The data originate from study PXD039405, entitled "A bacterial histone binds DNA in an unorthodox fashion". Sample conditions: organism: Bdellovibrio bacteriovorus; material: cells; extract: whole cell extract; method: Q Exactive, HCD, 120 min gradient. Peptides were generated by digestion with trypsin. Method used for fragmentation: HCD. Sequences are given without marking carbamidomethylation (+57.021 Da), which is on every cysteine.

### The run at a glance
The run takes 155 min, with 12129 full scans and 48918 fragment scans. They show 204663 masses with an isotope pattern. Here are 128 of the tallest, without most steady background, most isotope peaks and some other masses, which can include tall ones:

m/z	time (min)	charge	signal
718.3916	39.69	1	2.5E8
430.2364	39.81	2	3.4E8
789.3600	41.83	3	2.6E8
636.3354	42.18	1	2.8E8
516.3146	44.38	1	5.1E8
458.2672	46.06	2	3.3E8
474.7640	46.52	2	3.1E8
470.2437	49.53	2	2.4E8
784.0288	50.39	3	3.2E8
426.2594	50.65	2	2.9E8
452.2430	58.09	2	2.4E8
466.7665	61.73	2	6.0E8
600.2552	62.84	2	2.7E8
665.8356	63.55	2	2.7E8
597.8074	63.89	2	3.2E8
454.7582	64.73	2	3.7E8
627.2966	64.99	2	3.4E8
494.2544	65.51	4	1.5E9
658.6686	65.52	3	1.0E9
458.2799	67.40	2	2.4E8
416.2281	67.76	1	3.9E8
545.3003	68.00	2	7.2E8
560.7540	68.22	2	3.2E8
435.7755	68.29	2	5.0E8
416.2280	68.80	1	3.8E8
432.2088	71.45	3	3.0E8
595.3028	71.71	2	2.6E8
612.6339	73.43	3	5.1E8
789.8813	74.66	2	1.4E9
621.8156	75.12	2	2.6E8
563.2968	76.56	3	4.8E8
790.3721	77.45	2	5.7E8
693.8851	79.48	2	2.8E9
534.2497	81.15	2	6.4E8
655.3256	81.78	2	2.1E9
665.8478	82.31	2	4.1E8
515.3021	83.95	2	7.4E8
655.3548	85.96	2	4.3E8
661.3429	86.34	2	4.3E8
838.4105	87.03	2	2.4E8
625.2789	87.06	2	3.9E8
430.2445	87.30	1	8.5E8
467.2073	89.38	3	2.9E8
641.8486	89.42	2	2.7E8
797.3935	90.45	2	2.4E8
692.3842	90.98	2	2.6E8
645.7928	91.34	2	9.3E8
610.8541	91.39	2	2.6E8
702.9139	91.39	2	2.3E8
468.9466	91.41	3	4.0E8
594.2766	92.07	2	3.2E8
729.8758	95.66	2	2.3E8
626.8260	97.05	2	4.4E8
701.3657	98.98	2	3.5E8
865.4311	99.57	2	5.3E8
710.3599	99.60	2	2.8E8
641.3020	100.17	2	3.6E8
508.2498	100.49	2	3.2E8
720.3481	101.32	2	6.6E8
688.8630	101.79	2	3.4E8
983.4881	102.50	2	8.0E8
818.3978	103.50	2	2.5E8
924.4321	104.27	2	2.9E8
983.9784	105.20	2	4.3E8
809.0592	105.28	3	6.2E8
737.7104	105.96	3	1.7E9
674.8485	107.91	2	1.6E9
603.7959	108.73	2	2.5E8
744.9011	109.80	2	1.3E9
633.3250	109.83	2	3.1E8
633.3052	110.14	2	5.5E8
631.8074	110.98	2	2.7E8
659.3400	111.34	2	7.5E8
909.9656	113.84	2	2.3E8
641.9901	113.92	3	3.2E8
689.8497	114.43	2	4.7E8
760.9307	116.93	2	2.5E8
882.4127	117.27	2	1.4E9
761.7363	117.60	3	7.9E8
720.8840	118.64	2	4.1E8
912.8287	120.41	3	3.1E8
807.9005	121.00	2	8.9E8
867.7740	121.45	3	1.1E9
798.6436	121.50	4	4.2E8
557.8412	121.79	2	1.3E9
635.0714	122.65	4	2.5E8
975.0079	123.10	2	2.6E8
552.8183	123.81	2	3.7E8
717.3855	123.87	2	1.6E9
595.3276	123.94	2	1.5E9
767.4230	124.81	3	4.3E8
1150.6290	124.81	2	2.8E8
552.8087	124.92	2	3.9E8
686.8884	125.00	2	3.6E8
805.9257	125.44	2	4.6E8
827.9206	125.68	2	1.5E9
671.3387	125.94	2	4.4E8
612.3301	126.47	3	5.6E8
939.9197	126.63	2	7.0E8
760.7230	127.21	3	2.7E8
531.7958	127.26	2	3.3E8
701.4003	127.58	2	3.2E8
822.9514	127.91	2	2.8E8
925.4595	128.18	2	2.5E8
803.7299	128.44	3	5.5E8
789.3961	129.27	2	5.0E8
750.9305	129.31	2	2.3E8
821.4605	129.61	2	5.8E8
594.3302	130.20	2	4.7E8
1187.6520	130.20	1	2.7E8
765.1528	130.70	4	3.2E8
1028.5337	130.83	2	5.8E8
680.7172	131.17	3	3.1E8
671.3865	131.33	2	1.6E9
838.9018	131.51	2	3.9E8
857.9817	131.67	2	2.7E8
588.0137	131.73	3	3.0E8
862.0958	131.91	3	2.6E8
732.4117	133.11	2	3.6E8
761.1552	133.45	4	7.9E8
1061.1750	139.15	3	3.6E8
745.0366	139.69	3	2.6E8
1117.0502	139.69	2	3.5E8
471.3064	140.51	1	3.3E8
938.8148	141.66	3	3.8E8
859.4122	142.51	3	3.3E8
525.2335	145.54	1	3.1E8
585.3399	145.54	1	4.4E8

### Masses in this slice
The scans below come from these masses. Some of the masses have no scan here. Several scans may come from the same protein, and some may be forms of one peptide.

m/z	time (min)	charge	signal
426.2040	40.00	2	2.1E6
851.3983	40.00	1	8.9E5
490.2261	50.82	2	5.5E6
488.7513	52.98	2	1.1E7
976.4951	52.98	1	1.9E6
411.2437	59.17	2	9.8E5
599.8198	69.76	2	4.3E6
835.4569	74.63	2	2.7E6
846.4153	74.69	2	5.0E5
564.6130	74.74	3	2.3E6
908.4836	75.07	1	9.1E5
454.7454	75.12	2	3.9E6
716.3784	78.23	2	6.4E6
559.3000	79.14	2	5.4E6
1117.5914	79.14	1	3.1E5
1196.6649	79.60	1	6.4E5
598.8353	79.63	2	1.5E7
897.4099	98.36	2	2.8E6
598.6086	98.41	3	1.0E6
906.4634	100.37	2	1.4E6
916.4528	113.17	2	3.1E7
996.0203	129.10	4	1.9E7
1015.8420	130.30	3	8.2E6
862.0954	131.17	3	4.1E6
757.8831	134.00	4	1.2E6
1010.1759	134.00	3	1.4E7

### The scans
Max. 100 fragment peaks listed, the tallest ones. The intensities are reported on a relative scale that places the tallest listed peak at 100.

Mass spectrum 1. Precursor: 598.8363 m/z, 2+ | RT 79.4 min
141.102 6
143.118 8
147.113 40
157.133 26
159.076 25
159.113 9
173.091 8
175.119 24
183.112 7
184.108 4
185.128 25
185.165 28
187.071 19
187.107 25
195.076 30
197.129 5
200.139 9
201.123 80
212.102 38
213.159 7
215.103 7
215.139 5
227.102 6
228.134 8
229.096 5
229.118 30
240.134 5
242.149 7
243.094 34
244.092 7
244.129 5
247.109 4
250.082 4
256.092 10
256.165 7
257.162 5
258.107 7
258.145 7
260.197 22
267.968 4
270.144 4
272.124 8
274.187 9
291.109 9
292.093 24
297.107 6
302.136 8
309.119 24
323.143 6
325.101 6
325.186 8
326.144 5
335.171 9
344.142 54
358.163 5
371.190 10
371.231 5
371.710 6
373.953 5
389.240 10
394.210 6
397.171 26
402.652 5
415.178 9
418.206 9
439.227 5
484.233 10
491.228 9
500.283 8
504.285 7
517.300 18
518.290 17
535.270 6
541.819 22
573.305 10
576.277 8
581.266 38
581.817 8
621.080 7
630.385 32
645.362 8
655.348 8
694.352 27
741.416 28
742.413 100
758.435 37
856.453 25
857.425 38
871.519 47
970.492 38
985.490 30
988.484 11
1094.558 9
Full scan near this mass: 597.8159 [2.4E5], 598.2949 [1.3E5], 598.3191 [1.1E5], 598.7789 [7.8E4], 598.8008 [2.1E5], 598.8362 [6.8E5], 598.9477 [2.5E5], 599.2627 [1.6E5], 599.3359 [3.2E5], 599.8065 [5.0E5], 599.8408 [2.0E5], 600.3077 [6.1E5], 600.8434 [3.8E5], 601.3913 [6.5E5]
Assigned peaks:
- 147.113: y1
- 184.108: a2
- 195.076: b2-NH3
- 212.102: b2
- 260.197: y2
- 309.119: b3-NH3
- 325.186: internal PNI
- 326.144: b3
- 371.190: internal LQE
- 371.231: y3-H2O
- 389.240: y3
- 439.227: b4
- 517.300: y4
- 541.819: y9 2+
- 630.385: y5
- 741.416: y6-NH3
- 758.435: y6
- 871.519: y7
Best candidate: NPNIQLQELK (prob. 99%)
From: Phospholipase D family protein (Bd1516, Q6MMV7)

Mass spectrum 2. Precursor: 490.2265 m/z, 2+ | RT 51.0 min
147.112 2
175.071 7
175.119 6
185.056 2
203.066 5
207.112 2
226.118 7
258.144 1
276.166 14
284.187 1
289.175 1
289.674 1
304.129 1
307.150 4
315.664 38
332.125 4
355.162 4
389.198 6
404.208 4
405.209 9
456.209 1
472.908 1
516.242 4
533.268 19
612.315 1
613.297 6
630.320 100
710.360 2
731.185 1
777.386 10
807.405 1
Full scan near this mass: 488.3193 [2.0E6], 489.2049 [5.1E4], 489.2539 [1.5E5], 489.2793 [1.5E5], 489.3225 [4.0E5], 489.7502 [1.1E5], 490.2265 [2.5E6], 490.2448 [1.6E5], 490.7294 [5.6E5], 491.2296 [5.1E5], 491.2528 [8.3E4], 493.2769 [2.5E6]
Assigned peaks:
- 175.071: a2
- 175.119: y1
- 185.056: b2-H2O
- 203.066: b2
- 226.118: internal PQ
- 276.166: y2
- 307.150: y5-NH3 2+
- 315.664: y5 2+
- 332.125: b3-H2O
- 355.162: internal PQE
- 389.198: y6 2+
- 405.209: y3
- 456.209: internal PQET
- 516.242: y4-NH3
- 533.268: y4
- 612.315: y5-H2O
- 613.297: y5-NH3
- 630.320: y5
- 777.386: y6
Best candidate: DSFPQETR (prob. 99%)
From: Phospholipase D family protein (Bd1516, Q6MMV7)

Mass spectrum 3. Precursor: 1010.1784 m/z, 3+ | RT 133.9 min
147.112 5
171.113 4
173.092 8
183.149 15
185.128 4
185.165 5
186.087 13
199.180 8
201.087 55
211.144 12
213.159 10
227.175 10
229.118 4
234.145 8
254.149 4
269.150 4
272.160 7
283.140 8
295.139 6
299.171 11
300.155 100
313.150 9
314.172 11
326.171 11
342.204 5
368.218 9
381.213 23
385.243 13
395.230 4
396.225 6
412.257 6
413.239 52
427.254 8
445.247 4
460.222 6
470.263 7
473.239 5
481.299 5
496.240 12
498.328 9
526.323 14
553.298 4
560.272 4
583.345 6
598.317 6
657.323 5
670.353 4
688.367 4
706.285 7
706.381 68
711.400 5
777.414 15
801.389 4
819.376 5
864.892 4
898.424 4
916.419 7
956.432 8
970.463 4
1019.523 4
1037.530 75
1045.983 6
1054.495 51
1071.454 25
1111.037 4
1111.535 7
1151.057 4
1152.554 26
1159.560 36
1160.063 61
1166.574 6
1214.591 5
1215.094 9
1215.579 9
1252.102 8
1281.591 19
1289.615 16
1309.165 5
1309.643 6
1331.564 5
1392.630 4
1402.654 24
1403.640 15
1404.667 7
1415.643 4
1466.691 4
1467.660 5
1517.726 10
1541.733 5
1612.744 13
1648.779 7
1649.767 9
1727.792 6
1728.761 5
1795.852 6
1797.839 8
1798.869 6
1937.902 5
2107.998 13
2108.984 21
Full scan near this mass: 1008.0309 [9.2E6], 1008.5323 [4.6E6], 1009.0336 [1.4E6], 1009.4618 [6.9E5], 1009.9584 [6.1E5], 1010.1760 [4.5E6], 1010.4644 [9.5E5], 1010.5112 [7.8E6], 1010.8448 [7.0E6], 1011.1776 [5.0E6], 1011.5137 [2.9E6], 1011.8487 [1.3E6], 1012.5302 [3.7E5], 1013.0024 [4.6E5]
Assigned peaks:
- 147.112: y1
- 171.113: internal LG
- 173.092: a2
- 183.149: internal PL-CO
- 185.165: internal VL-CO
- 186.087: internal GQ
- 199.180: internal LL-CO
- 201.087: b2
- 211.144: internal PL
- 213.159: internal VL
- 227.175: internal LL
- 229.118: internal EV
- 234.145: y2
- 272.160: a3
- 283.140: internal GQP
- 295.139: internal PSQ-H2O
- 299.171: internal LGQ
- 300.155: b3
- 313.150: internal PSQ
- 326.171: internal PLD
- 342.204: internal EVL
- 381.213: y3
- 385.243: a4
- 395.230: b4-H2O
- 396.225: internal LGQP
- 412.257: internal LLGQ
- 413.239: b4
- 445.247: internal YAPL
- 460.222: internal PSQF
- 473.239: internal PLDF
- 496.240: y4
- 498.328: a5
- 526.323: b5
- 560.272: internal PLDFS
- 583.345: b6
- 657.323: internal PYAPLD
- 670.353: internal PLPSQF
- 688.367: y6-H2O
- 706.285: internal PSQFMD
- 706.381: y6
- 711.400: b7
- 777.414: y7
- 898.424: y15 2+
- 1019.523: y9-H2O
- 1037.530: y9
- 1045.983: y18-NH3 2+
- 1054.495: y18 2+
- 1111.037: y19 2+
- 1111.535: y19 2+ isotope
- 1151.057: y20-NH3 2+
- 1152.554: y10
- 1159.560: y20 2+
- 1160.063: y20 2+ isotope
- 1214.591: y21-H2O 2+
- 1215.094: y21-H2O 2+ isotope
- 1252.102: y22 2+
- 1289.615: y11
- 1517.726: y13
- 1648.779: y14
Best candidate: AEVLLGQPLPSQFMDLHDPYAPLDFSK (prob. 99%)
From: Phospholipase D family protein (Bd1516, Q6MMV7)

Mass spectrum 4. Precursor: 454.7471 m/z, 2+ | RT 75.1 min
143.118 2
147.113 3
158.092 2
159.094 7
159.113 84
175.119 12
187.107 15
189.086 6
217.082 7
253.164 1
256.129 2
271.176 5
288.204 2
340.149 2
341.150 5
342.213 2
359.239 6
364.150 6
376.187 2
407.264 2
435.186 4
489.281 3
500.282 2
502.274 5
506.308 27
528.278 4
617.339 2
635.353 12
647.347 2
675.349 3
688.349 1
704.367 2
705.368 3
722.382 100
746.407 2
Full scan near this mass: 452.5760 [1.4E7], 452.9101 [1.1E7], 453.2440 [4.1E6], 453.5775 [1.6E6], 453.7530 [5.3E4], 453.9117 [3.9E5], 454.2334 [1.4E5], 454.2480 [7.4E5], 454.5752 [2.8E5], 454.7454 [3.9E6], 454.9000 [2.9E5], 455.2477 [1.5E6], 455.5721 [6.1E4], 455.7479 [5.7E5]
Assigned peaks:
- 158.092: y1-NH3
- 159.113: a2
- 175.119: y1
- 187.107: b2
- 189.086: internal SE-CO
- 217.082: internal SE
- 256.129: b3-H2O
- 271.176: y2-NH3
- 288.204: y2
- 342.213: y3-NH3
- 359.239: y3
- 364.150: internal SEF
- 435.186: internal SEFA
- 489.281: y4-NH3
- 506.308: y4
- 617.339: y5-H2O
- 635.353: y5
- 704.367: y6-H2O
- 722.382: y6
Best candidate: SVSEFALR (prob. 99%)
From: Phospholipase D family protein (Bd1516, Q6MMV7)

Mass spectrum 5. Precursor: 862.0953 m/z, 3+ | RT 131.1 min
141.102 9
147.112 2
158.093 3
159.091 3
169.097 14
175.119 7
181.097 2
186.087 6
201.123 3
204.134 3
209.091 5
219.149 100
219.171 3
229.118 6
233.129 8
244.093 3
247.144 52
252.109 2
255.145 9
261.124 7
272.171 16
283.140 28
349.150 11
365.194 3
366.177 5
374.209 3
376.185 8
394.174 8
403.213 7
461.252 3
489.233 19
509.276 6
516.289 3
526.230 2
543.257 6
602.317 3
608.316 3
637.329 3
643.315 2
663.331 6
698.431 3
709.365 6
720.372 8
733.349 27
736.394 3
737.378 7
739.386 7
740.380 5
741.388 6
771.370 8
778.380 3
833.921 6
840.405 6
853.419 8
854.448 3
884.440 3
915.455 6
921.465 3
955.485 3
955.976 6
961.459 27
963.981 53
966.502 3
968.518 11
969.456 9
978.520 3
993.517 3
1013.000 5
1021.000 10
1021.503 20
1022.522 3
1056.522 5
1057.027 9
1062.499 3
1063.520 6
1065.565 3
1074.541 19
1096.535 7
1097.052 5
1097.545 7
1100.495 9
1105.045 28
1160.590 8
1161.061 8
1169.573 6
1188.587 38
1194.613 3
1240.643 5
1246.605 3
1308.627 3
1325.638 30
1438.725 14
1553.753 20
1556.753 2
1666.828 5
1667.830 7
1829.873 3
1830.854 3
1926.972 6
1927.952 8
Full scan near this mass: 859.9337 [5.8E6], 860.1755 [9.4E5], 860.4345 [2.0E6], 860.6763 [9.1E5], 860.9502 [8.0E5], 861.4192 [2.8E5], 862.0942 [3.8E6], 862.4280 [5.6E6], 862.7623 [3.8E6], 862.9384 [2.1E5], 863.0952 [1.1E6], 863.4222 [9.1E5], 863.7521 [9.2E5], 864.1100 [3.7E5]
Assigned peaks:
- 141.102: internal PA-CO
- 158.093: y1-NH3
- 169.097: internal PA
- 175.119: y1
- 186.087: internal AN
- 201.123: internal VE-CO
- 219.149: a2
- 229.118: internal VE
- 233.129: internal PY-CO
- 247.144: b2
- 252.109: internal HN
- 255.145: y2-NH3
- 261.124: internal PY
- 272.171: y2
- 283.140: internal PAN
- 365.194: internal LHN
- 366.177: internal DLH
- 374.209: internal PYL
- 376.185: b3
- 403.213: y3
- 489.233: internal PYLD
- 516.289: y4
- 543.257: internal PANPY
- 602.317: internal PYLDL
- 663.331: y11 2+
- 733.349: y6
- 833.921: y14 2+
- 915.455: y15 2+
- 961.459: y8
- 963.981: y16 2+
- 1021.000: y17 2+
- 1021.503: y17 2+ isotope
- 1056.522: y18 2+
- 1057.027: y18 2+ isotope
- 1074.541: y9
- 1096.535: y19-NH3 2+
- 1105.045: y19 2+
- 1161.061: y20-NH3 2+
- 1169.573: y20 2+
- 1188.587: y10
- 1308.627: y11-NH3
- 1325.638: y11
- 1438.725: y12
- 1553.753: y13
- 1666.828: y14
- 1667.830: y14 isotope
- 1926.972: y16
Best candidate: FVEPANPYLDLHNLVEGCLMPR (prob. 99%)
From: Phospholipase D family protein (Bd1516, Q6MMV7)

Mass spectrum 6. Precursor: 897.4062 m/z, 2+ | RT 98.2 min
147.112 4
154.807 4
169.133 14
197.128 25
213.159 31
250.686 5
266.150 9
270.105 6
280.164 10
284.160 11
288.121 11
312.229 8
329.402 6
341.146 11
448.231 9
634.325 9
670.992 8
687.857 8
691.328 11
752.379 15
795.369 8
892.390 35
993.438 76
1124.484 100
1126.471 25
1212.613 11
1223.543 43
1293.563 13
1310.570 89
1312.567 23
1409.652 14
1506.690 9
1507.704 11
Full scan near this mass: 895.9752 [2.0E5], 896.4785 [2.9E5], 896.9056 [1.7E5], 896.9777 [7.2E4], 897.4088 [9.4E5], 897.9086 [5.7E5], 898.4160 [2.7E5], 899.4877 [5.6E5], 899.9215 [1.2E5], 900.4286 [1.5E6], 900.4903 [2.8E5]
Assigned peaks:
- 169.133: internal PV-CO
- 197.128: internal PV
- 266.150: internal PVS-H2O
- 270.105: b3-H2O
- 284.160: internal PVS
- 288.121: b3
- 448.231: y3
- 691.328: y5
- 795.369: y14-H2O 2+
- 892.390: y7
- 993.438: y8
- 1124.484: y9
- 1223.543: y10
- 1293.563: y11-NH3
- 1310.570: y11
- 1409.652: y12
- 1506.690: y13
- 1507.704: y13 isotope
Best candidate: ADTPVSVMTSNNESWR (prob. 99%)
From: Phospholipase D family protein (Bd1516, Q6MMV7)

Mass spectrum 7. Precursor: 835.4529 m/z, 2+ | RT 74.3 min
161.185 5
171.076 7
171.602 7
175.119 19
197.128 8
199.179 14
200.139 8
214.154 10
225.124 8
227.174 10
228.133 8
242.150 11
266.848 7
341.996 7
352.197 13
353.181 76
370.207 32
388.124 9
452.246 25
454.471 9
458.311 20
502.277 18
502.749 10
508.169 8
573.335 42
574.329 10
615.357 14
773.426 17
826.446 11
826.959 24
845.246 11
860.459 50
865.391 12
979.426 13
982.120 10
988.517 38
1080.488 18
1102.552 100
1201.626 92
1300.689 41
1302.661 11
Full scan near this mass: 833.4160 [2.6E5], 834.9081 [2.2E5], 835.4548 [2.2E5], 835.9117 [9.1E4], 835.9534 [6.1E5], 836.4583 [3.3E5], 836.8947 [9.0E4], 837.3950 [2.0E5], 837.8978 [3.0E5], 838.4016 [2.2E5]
Assigned peaks:
- 175.119: y1
- 200.139: internal QV-CO
- 214.154: a2
- 225.124: b2-NH3
- 228.133: internal QV
- 242.150: b2
- 352.197: b3-H2O
- 353.181: b3-NH3
- 370.207: b3
- 452.246: b4-NH3
- 502.277: y4
- 615.357: y5
- 773.426: y7
- 826.446: p-H2O 2+
- 860.459: y8
- 988.517: y9
- 1102.552: y10
- 1201.626: y11
- 1300.689: y12
Best candidate: QLQVVNQSSALAQQR (prob. 99%)
From: Phospholipase D family protein (Bd1516, Q6MMV7)

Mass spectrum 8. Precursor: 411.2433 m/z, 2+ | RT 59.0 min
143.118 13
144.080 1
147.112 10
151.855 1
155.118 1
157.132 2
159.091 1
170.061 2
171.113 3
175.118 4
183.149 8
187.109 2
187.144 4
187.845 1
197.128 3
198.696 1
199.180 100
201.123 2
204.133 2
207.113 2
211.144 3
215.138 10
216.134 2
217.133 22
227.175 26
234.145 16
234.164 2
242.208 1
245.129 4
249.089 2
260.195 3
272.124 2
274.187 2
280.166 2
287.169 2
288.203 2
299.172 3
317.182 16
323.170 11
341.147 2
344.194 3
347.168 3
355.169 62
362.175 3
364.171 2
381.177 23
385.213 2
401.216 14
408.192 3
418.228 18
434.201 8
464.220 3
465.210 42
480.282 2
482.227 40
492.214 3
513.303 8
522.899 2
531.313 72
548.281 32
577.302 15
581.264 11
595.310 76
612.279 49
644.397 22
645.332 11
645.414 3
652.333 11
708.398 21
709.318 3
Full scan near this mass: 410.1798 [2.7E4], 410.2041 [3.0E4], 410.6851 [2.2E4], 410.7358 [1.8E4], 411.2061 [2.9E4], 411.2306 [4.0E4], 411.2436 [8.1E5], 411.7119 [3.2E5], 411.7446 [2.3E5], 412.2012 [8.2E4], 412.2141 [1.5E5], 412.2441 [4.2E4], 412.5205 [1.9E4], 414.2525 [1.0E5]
Assigned peaks:
- 147.112: y1
- 187.144: internal LT-CO
- 197.128: internal LT-H2O
- 199.180: a2
- 215.138: internal LT
- 216.134: y2-H2O
- 227.175: b2
- 234.145: y2
- 249.089: internal TM(ox)
- 317.182: y3-CH4SO
- 362.175: internal LTM(ox)
- 381.177: y3
- 418.228: y4-CH4SO
- 464.220: y4-H2O
- 482.227: y4
- 531.313: y5-CH4SO
- 577.302: y5-H2O
- 595.310: y5
- 644.397: y6-CH4SO
- 708.398: y6
Best candidate: LLLTM(ox)SK (prob. 99%)
From: Phospholipase D family protein (Bd1516, Q6MMV7)

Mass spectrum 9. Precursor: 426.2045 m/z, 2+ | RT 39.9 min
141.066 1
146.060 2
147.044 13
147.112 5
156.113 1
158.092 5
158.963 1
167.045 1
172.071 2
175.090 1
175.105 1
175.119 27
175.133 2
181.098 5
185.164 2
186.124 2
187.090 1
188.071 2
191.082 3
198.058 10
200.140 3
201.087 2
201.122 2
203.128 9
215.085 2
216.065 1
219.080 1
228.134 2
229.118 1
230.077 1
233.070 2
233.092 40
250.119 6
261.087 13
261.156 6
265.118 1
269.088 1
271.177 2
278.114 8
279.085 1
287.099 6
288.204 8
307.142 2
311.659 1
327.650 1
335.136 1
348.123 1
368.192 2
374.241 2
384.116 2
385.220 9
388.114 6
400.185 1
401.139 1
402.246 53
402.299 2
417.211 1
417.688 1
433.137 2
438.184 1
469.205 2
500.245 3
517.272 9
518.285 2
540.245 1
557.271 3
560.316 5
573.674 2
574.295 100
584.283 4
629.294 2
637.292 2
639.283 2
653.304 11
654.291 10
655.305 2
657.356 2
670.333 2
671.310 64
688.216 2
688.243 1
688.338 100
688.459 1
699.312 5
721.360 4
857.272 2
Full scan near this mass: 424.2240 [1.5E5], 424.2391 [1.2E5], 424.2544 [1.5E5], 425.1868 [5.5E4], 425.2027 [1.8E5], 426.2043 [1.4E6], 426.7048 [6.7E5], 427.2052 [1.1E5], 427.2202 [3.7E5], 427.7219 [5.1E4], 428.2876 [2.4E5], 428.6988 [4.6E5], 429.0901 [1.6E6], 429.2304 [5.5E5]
Assigned peaks:
- 158.092: y1-NH3
- 172.071: internal NG
- 175.119: y1
- 200.140: internal NL-CO
- 228.134: internal NL
- 230.077: internal DN
- 250.119: a2
- 261.087: b2-NH3
- 271.177: y2-NH3
- 278.114: b2
- 287.099: internal NGD
- 288.204: y2
- 307.142: a3
- 335.136: b3
- 385.220: y3-NH3
- 400.185: internal GDNL
- 401.139: internal NGDN
- 402.246: y3
- 417.688: p-NH3 2+
- 433.137: b4-NH3
- 500.245: y4-NH3
- 517.272: y4
- 557.271: y5-NH3
- 574.295: y5
- 670.333: y6-H2O
- 671.310: y6-NH3
- 688.338: y6
Best candidate: YNGDNLR (prob. 99%)
From: Phospholipase D family protein (Bd1516, Q6MMV7)

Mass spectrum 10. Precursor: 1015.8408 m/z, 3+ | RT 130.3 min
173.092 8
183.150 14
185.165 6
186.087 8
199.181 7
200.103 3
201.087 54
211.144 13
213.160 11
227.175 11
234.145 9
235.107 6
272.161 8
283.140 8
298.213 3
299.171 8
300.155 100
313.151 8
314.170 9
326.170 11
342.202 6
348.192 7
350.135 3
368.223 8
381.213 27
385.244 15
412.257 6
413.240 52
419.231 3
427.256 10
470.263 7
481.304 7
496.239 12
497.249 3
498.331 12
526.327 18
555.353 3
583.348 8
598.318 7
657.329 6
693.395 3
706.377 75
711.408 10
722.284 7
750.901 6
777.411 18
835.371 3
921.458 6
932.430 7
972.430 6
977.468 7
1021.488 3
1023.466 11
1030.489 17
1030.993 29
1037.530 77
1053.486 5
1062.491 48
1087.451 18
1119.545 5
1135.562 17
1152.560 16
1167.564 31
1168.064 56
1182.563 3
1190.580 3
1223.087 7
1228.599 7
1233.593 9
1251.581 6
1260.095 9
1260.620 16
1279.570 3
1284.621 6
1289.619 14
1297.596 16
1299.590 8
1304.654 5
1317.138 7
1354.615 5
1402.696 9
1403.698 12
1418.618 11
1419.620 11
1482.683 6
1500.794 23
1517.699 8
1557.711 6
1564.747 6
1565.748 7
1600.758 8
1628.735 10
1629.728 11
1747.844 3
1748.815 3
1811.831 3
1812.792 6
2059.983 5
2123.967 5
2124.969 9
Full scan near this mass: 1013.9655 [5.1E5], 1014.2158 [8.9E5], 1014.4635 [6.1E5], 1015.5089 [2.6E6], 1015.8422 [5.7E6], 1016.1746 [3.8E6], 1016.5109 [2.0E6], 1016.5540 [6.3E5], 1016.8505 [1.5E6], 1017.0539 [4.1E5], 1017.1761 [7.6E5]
Assigned peaks:
- 173.092: a2
- 183.150: internal PL-CO
- 185.165: internal VL-CO
- 186.087: internal GQ
- 199.181: internal LL-CO
- 201.087: b2
- 211.144: internal PL
- 213.160: internal VL
- 227.175: internal LL
- 234.145: y2
- 235.107: internal YA
- 272.161: a3
- 283.140: internal GQP
- 299.171: internal LGQ
- 300.155: b3
- 313.151: internal PSQ
- 326.170: internal PLD
- 342.202: internal EVL
- 350.135: internal DFS
- 381.213: y3
- 385.244: a4
- 412.257: internal LLGQ
- 413.240: b4
- 496.239: y4
- 498.331: a5
- 526.327: b5
- 555.353: a6
- 583.348: b6
- 657.329: internal PYAPLD
- 693.395: b7-H2O
- 706.377: y6
- 711.408: b7
- 722.284: internal PSQFM(ox)D
- 777.411: y7
- 1030.489: y18-CH4SO 2+
- 1030.993: y18-CH4SO 2+ isotope
- 1037.530: y9
- 1053.486: y18-H2O 2+
- 1062.491: y18 2+
- 1135.562: y20-CH4SO 2+
- 1152.560: y10
- 1167.564: y20 2+
- 1168.064: y20 2+ isotope
- 1223.087: y21-NH3 2+
- 1251.581: y22-NH3 2+
- 1260.095: y22 2+
- 1289.619: y11
- 1402.696: y12
- 1403.698: y12 isotope
- 1600.758: y14-CH4SO
- 1811.831: y15
- 2059.983: y18-CH4SO
- 2123.967: y18
- 2124.969: y18 isotope
Best candidate: AEVLLGQPLPSQFM(ox)DLHDPYAPLDFSK selected as M+1 (prob. 99%)
From: Phospholipase D family protein (Bd1516, Q6MMV7)

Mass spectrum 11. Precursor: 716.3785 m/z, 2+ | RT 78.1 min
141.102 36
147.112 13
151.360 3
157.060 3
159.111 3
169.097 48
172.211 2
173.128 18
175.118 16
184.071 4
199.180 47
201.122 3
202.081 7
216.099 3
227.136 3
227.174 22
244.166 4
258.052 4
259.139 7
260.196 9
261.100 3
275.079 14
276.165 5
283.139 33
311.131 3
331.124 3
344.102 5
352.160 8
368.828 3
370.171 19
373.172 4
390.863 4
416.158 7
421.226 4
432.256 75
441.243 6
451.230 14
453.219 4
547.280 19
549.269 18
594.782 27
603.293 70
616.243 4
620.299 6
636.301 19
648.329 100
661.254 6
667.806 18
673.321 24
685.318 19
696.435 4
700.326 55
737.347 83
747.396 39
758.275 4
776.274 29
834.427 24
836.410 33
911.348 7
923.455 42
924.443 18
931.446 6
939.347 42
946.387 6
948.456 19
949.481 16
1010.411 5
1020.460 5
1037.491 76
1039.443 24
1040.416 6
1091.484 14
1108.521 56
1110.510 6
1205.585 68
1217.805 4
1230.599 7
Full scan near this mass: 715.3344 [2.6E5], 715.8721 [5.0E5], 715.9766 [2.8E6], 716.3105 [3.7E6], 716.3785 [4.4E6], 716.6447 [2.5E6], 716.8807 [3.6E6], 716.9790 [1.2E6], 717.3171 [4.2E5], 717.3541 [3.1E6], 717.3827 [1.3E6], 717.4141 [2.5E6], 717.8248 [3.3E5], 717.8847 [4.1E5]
Assigned peaks:
- 141.102: internal PA-CO
- 147.112: y1
- 169.097: internal PA
- 173.128: internal VT-CO
- 184.071: internal NS-H2O
- 199.180: a2
- 201.122: internal VT
- 202.081: internal NS
- 227.174: b2
- 260.196: y2
- 283.139: internal PAN
- 370.171: internal PANS
- 453.219: y8-H2O 2+
- 549.269: y4
- 594.782: y11-NH3 2+
- 603.293: y11 2+
- 636.301: y5
- 737.347: y6
- 836.410: y7
- 923.455: y8
- 1020.460: y9-NH3
- 1037.491: y9
- 1108.521: y10
- 1205.585: y11
Best candidate: LIPANSVTSCELK (prob. 99%)
From: Phospholipase D family protein (Bd1516, Q6MMV7)

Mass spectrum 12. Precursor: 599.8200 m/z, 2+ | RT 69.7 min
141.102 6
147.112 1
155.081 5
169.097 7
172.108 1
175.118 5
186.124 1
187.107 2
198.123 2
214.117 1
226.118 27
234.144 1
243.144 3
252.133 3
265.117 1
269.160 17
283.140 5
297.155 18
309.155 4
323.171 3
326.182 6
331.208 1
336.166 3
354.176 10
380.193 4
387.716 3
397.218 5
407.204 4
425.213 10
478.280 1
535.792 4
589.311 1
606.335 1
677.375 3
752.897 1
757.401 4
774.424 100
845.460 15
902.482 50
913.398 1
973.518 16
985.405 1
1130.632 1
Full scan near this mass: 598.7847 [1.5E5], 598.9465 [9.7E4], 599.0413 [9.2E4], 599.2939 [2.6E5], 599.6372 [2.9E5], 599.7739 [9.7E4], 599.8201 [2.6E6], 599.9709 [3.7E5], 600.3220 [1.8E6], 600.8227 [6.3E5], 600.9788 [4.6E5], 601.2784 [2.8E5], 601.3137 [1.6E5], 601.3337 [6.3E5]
Assigned peaks:
- 141.102: internal PA-CO
- 155.081: internal GP
- 169.097: internal PA
- 175.118: y1
- 198.123: a3
- 226.118: b3
- 269.160: a4
- 283.140: internal GPAG
- 297.155: b4
- 326.182: a5
- 331.208: y3
- 336.166: b5-H2O
- 354.176: b5
- 387.716: y7 2+
- 397.218: a6
- 407.204: b6-H2O
- 425.213: b6
- 478.280: y4
- 535.792: y11 2+
- 589.311: y5-NH3
- 606.335: y5
- 677.375: y6
- 757.401: y7-NH3
- 774.424: y7
- 845.460: y8
- 902.482: y9
- 973.518: y10
Best candidate: AGPAGAPAQFGVR (prob. 99%)
From: Phospholipase D family protein (Bd1516, Q6MMV7)

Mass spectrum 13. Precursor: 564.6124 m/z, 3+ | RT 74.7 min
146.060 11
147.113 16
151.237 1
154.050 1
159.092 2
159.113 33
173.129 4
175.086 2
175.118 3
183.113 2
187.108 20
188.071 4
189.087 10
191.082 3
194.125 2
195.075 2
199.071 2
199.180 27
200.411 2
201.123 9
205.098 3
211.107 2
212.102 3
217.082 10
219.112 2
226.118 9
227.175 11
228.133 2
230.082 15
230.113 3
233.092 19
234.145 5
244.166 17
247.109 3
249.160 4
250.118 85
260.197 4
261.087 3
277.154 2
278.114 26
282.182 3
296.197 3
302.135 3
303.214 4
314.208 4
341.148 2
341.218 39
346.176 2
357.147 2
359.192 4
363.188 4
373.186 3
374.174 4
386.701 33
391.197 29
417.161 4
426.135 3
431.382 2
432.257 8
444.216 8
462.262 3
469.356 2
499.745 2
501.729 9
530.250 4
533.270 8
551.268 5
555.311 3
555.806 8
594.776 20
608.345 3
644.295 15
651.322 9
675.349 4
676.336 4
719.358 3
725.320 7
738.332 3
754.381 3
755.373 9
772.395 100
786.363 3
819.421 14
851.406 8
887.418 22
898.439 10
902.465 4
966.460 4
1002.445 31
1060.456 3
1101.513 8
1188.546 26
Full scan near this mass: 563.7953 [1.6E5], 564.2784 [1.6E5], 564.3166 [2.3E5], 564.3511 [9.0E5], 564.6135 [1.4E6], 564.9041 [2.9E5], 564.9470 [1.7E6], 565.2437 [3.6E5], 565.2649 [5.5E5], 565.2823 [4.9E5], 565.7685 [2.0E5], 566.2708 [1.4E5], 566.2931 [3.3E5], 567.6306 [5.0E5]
Assigned peaks:
- 147.113: y1
- 159.113: internal SV-CO
- 173.129: internal IS-CO
- 183.113: internal IS-H2O
- 187.108: internal SV
- 199.180: internal LI-CO
- 201.123: internal IS
- 212.102: internal PN
- 227.175: internal LI
- 249.160: internal YL-CO
- 250.118: a2
- 261.087: b2-NH3
- 277.154: internal YL
- 278.114: b2
- 296.197: internal LIS-H2O
- 302.135: internal SVD
- 303.214: y2
- 314.208: internal LIS
- 341.148: internal PNE
- 373.186: b3-H2O
- 374.174: b3-NH3
- 386.701: y6 2+
- 391.197: b3
- 417.161: internal SVDD
- 432.257: y3
- 444.216: y7 2+
- 501.729: y8 2+
- 551.268: y9 2+
- 594.776: y10 2+
- 651.322: y11 2+
- 675.349: y5
- 754.381: y6-H2O
- 755.373: y6-NH3
- 772.395: y6
- 887.418: y7
- 1002.445: y8
- 1101.513: y9
- 1188.546: y10
Best candidate: NYLISVDDPNEERK (prob. 99%)
From: Phospholipase D family protein (Bd1516, Q6MMV7)

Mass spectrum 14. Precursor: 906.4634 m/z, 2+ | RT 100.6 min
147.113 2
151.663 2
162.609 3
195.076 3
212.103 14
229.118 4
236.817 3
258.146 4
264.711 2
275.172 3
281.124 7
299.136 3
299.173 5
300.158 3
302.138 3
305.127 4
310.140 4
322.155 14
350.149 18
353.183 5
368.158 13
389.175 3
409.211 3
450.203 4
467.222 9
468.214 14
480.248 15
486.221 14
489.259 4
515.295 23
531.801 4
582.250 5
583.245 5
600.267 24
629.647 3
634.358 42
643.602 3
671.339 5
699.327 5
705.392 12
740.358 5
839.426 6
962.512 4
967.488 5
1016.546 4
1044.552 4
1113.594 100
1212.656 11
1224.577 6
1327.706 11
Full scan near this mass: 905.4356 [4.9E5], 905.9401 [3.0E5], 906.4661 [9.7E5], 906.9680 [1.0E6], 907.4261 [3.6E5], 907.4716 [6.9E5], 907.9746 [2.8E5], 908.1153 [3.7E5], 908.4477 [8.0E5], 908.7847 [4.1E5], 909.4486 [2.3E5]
Assigned peaks:
- 147.113: y1
- 195.076: b2-NH3
- 212.103: b2
- 258.146: y2-NH3
- 275.172: y2
- 281.124: b3-H2O
- 299.136: b3
- 310.140: internal PPD
- 368.158: b4-H2O
- 409.211: internal DVPP
- 467.222: b5-H2O
- 468.214: b5-NH3
- 480.248: internal PPDVA
- 486.221: internal PSSVD
- 582.250: b6-H2O
- 600.267: b6
- 634.358: y5
- 671.339: a7
- 699.327: b7
- 705.392: y6
- 1016.546: y9
- 1113.594: y10
- 1212.656: y11
- 1327.706: y12
Best candidate: NPSSVDVPPDVAPYVQK (prob. 99%)
From: Phospholipase D family protein (Bd1516, Q6MMV7)

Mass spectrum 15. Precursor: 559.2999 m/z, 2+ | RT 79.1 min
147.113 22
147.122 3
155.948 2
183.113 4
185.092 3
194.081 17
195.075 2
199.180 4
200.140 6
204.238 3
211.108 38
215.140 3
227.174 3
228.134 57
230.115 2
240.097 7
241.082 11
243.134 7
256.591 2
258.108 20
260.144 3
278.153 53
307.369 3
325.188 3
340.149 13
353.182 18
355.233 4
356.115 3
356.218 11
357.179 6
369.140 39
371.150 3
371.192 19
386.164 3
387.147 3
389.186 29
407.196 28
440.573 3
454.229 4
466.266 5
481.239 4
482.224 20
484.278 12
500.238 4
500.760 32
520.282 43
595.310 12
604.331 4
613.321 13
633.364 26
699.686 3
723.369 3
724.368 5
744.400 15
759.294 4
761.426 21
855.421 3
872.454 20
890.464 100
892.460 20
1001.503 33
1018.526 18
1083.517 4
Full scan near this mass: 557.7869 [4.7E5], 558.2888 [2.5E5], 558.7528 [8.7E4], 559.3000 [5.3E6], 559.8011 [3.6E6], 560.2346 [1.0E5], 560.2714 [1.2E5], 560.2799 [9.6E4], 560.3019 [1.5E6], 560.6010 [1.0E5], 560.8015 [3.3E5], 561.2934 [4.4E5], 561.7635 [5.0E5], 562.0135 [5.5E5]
Assigned peaks:
- 147.113: y1
- 199.180: internal LL-CO
- 200.140: a2
- 211.108: b2-NH3
- 215.140: internal LE-CO
- 227.174: internal LL
- 228.134: b2
- 230.115: internal QE-CO
- 240.097: internal QE-H2O
- 243.134: internal LE
- 258.108: internal QE
- 260.144: y2-H2O
- 278.153: y2
- 340.149: b3-NH3
- 353.182: internal EQL-H2O
- 355.233: internal QLL
- 356.218: internal LLE
- 357.179: b3
- 371.192: internal EQL
- 389.186: y3-H2O
- 407.196: y3
- 484.278: internal EQLL
- 500.760: y8-H2O 2+
- 520.282: y4
- 633.364: y5
- 744.400: y6-NH3
- 761.426: y6
- 872.454: y7-H2O
- 890.464: y7
- 1001.503: y8-NH3
- 1018.526: y8
Best candidate: VQEQLLEMK (prob. 99%)
From: Phospholipase D family protein (Bd1516, Q6MMV7)

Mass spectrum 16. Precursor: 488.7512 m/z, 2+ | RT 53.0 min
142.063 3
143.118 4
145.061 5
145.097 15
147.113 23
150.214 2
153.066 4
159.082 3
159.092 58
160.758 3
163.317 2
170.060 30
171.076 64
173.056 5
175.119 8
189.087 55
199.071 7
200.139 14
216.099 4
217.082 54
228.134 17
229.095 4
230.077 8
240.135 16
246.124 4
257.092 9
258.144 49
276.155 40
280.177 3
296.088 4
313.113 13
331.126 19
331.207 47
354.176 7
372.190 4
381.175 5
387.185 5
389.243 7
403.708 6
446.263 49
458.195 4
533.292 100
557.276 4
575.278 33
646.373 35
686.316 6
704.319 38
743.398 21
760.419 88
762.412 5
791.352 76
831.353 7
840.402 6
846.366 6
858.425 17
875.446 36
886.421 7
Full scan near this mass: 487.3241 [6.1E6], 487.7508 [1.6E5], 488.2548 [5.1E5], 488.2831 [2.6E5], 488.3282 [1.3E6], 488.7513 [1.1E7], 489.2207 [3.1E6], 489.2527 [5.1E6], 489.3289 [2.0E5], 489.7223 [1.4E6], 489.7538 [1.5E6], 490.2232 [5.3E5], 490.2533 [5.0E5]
Assigned peaks:
- 145.061: internal SG
- 147.113: y1
- 189.087: a2
- 199.071: b2-H2O
- 200.139: internal NL-CO
- 217.082: b2
- 228.134: internal NL
- 230.077: internal DN
- 258.144: y2-H2O
- 276.155: y2
- 313.113: b3-H2O
- 331.126: b3
- 372.190: internal NLSG
- 387.185: internal SGIE
- 389.243: y3
- 446.263: y4
- 533.292: y5
- 646.373: y6
- 743.398: y7-NH3
- 760.419: y7
- 858.425: y8-NH3
- 875.446: y8
Best candidate: TDNLSGIEK (prob. 99%)
From: Phospholipase D family protein (Bd1516, Q6MMV7)
Apparently also in the isolation window: WSEEDGVR, charge 2, m/z 489.22; its peaks: y1 175.119, y3 331.207, y5 575.278, y6 704.319, y7 791.352

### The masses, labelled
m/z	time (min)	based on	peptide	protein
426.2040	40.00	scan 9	YNGDNLR	Phospholipase D family protein (Q6MMV7)
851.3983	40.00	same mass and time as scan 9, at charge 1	YNGDNLR	Phospholipase D family protein (Q6MMV7)
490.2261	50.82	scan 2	DSFPQETR	Phospholipase D family protein (Q6MMV7)
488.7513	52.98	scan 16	TDNLSGIEK	Phospholipase D family protein (Q6MMV7)
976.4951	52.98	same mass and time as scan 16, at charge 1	TDNLSGIEK	Phospholipase D family protein (Q6MMV7)
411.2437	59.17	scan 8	LLLTM(ox)SK	Phospholipase D family protein (Q6MMV7)
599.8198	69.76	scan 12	AGPAGAPAQFGVR	Phospholipase D family protein (Q6MMV7)
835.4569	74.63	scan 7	QLQVVNQSSALAQQR	Phospholipase D family protein (Q6MMV7)
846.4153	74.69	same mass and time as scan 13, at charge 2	NYLISVDDPNEERK	Phospholipase D family protein (Q6MMV7)
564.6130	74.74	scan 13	NYLISVDDPNEERK	Phospholipase D family protein (Q6MMV7)
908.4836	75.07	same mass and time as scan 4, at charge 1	SVSEFALR	Phospholipase D family protein (Q6MMV7)
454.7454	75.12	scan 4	SVSEFALR	Phospholipase D family protein (Q6MMV7)
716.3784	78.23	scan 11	LIPANSVTSCELK	Phospholipase D family protein (Q6MMV7)
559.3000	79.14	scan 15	VQEQLLEMK	Phospholipase D family protein (Q6MMV7)
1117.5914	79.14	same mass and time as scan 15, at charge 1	VQEQLLEMK	Phospholipase D family protein (Q6MMV7)
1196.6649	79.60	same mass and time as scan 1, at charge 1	NPNIQLQELK	Phospholipase D family protein (Q6MMV7)
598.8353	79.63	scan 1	NPNIQLQELK	Phospholipase D family protein (Q6MMV7)
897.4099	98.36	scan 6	ADTPVSVMTSNNESWR	Phospholipase D family protein (Q6MMV7)
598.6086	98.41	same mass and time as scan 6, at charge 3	ADTPVSVMTSNNESWR	Phospholipase D family protein (Q6MMV7)
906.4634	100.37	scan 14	NPSSVDVPPDVAPYVQK	Phospholipase D family protein (Q6MMV7)
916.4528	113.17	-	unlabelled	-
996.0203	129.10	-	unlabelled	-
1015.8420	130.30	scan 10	AEVLLGQPLPSQFM(ox)DLHDPYAPLDFSK selected as M+1	Phospholipase D family protein (Q6MMV7)
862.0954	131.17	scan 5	FVEPANPYLDLHNLVEGCLMPR	Phospholipase D family protein (Q6MMV7)
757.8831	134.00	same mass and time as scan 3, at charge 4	AEVLLGQPLPSQFMDLHDPYAPLDFSK	Phospholipase D family protein (Q6MMV7)
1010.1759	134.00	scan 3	AEVLLGQPLPSQFMDLHDPYAPLDFSK	Phospholipase D family protein (Q6MMV7)

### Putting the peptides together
- Scans 1, 2, 3, 4, 5, 6, 7, 8, 9, 10, 11, 12, 13, 14, 15 and 16: 15 peptides of Phospholipase D family protein (Bd1516, Q6MMV7). These scans cover residues 41-57, 88-95, 110-124, 130-162, 186-199, 239-302, 335-361, 422-431 and 455-461 of its 742 residues.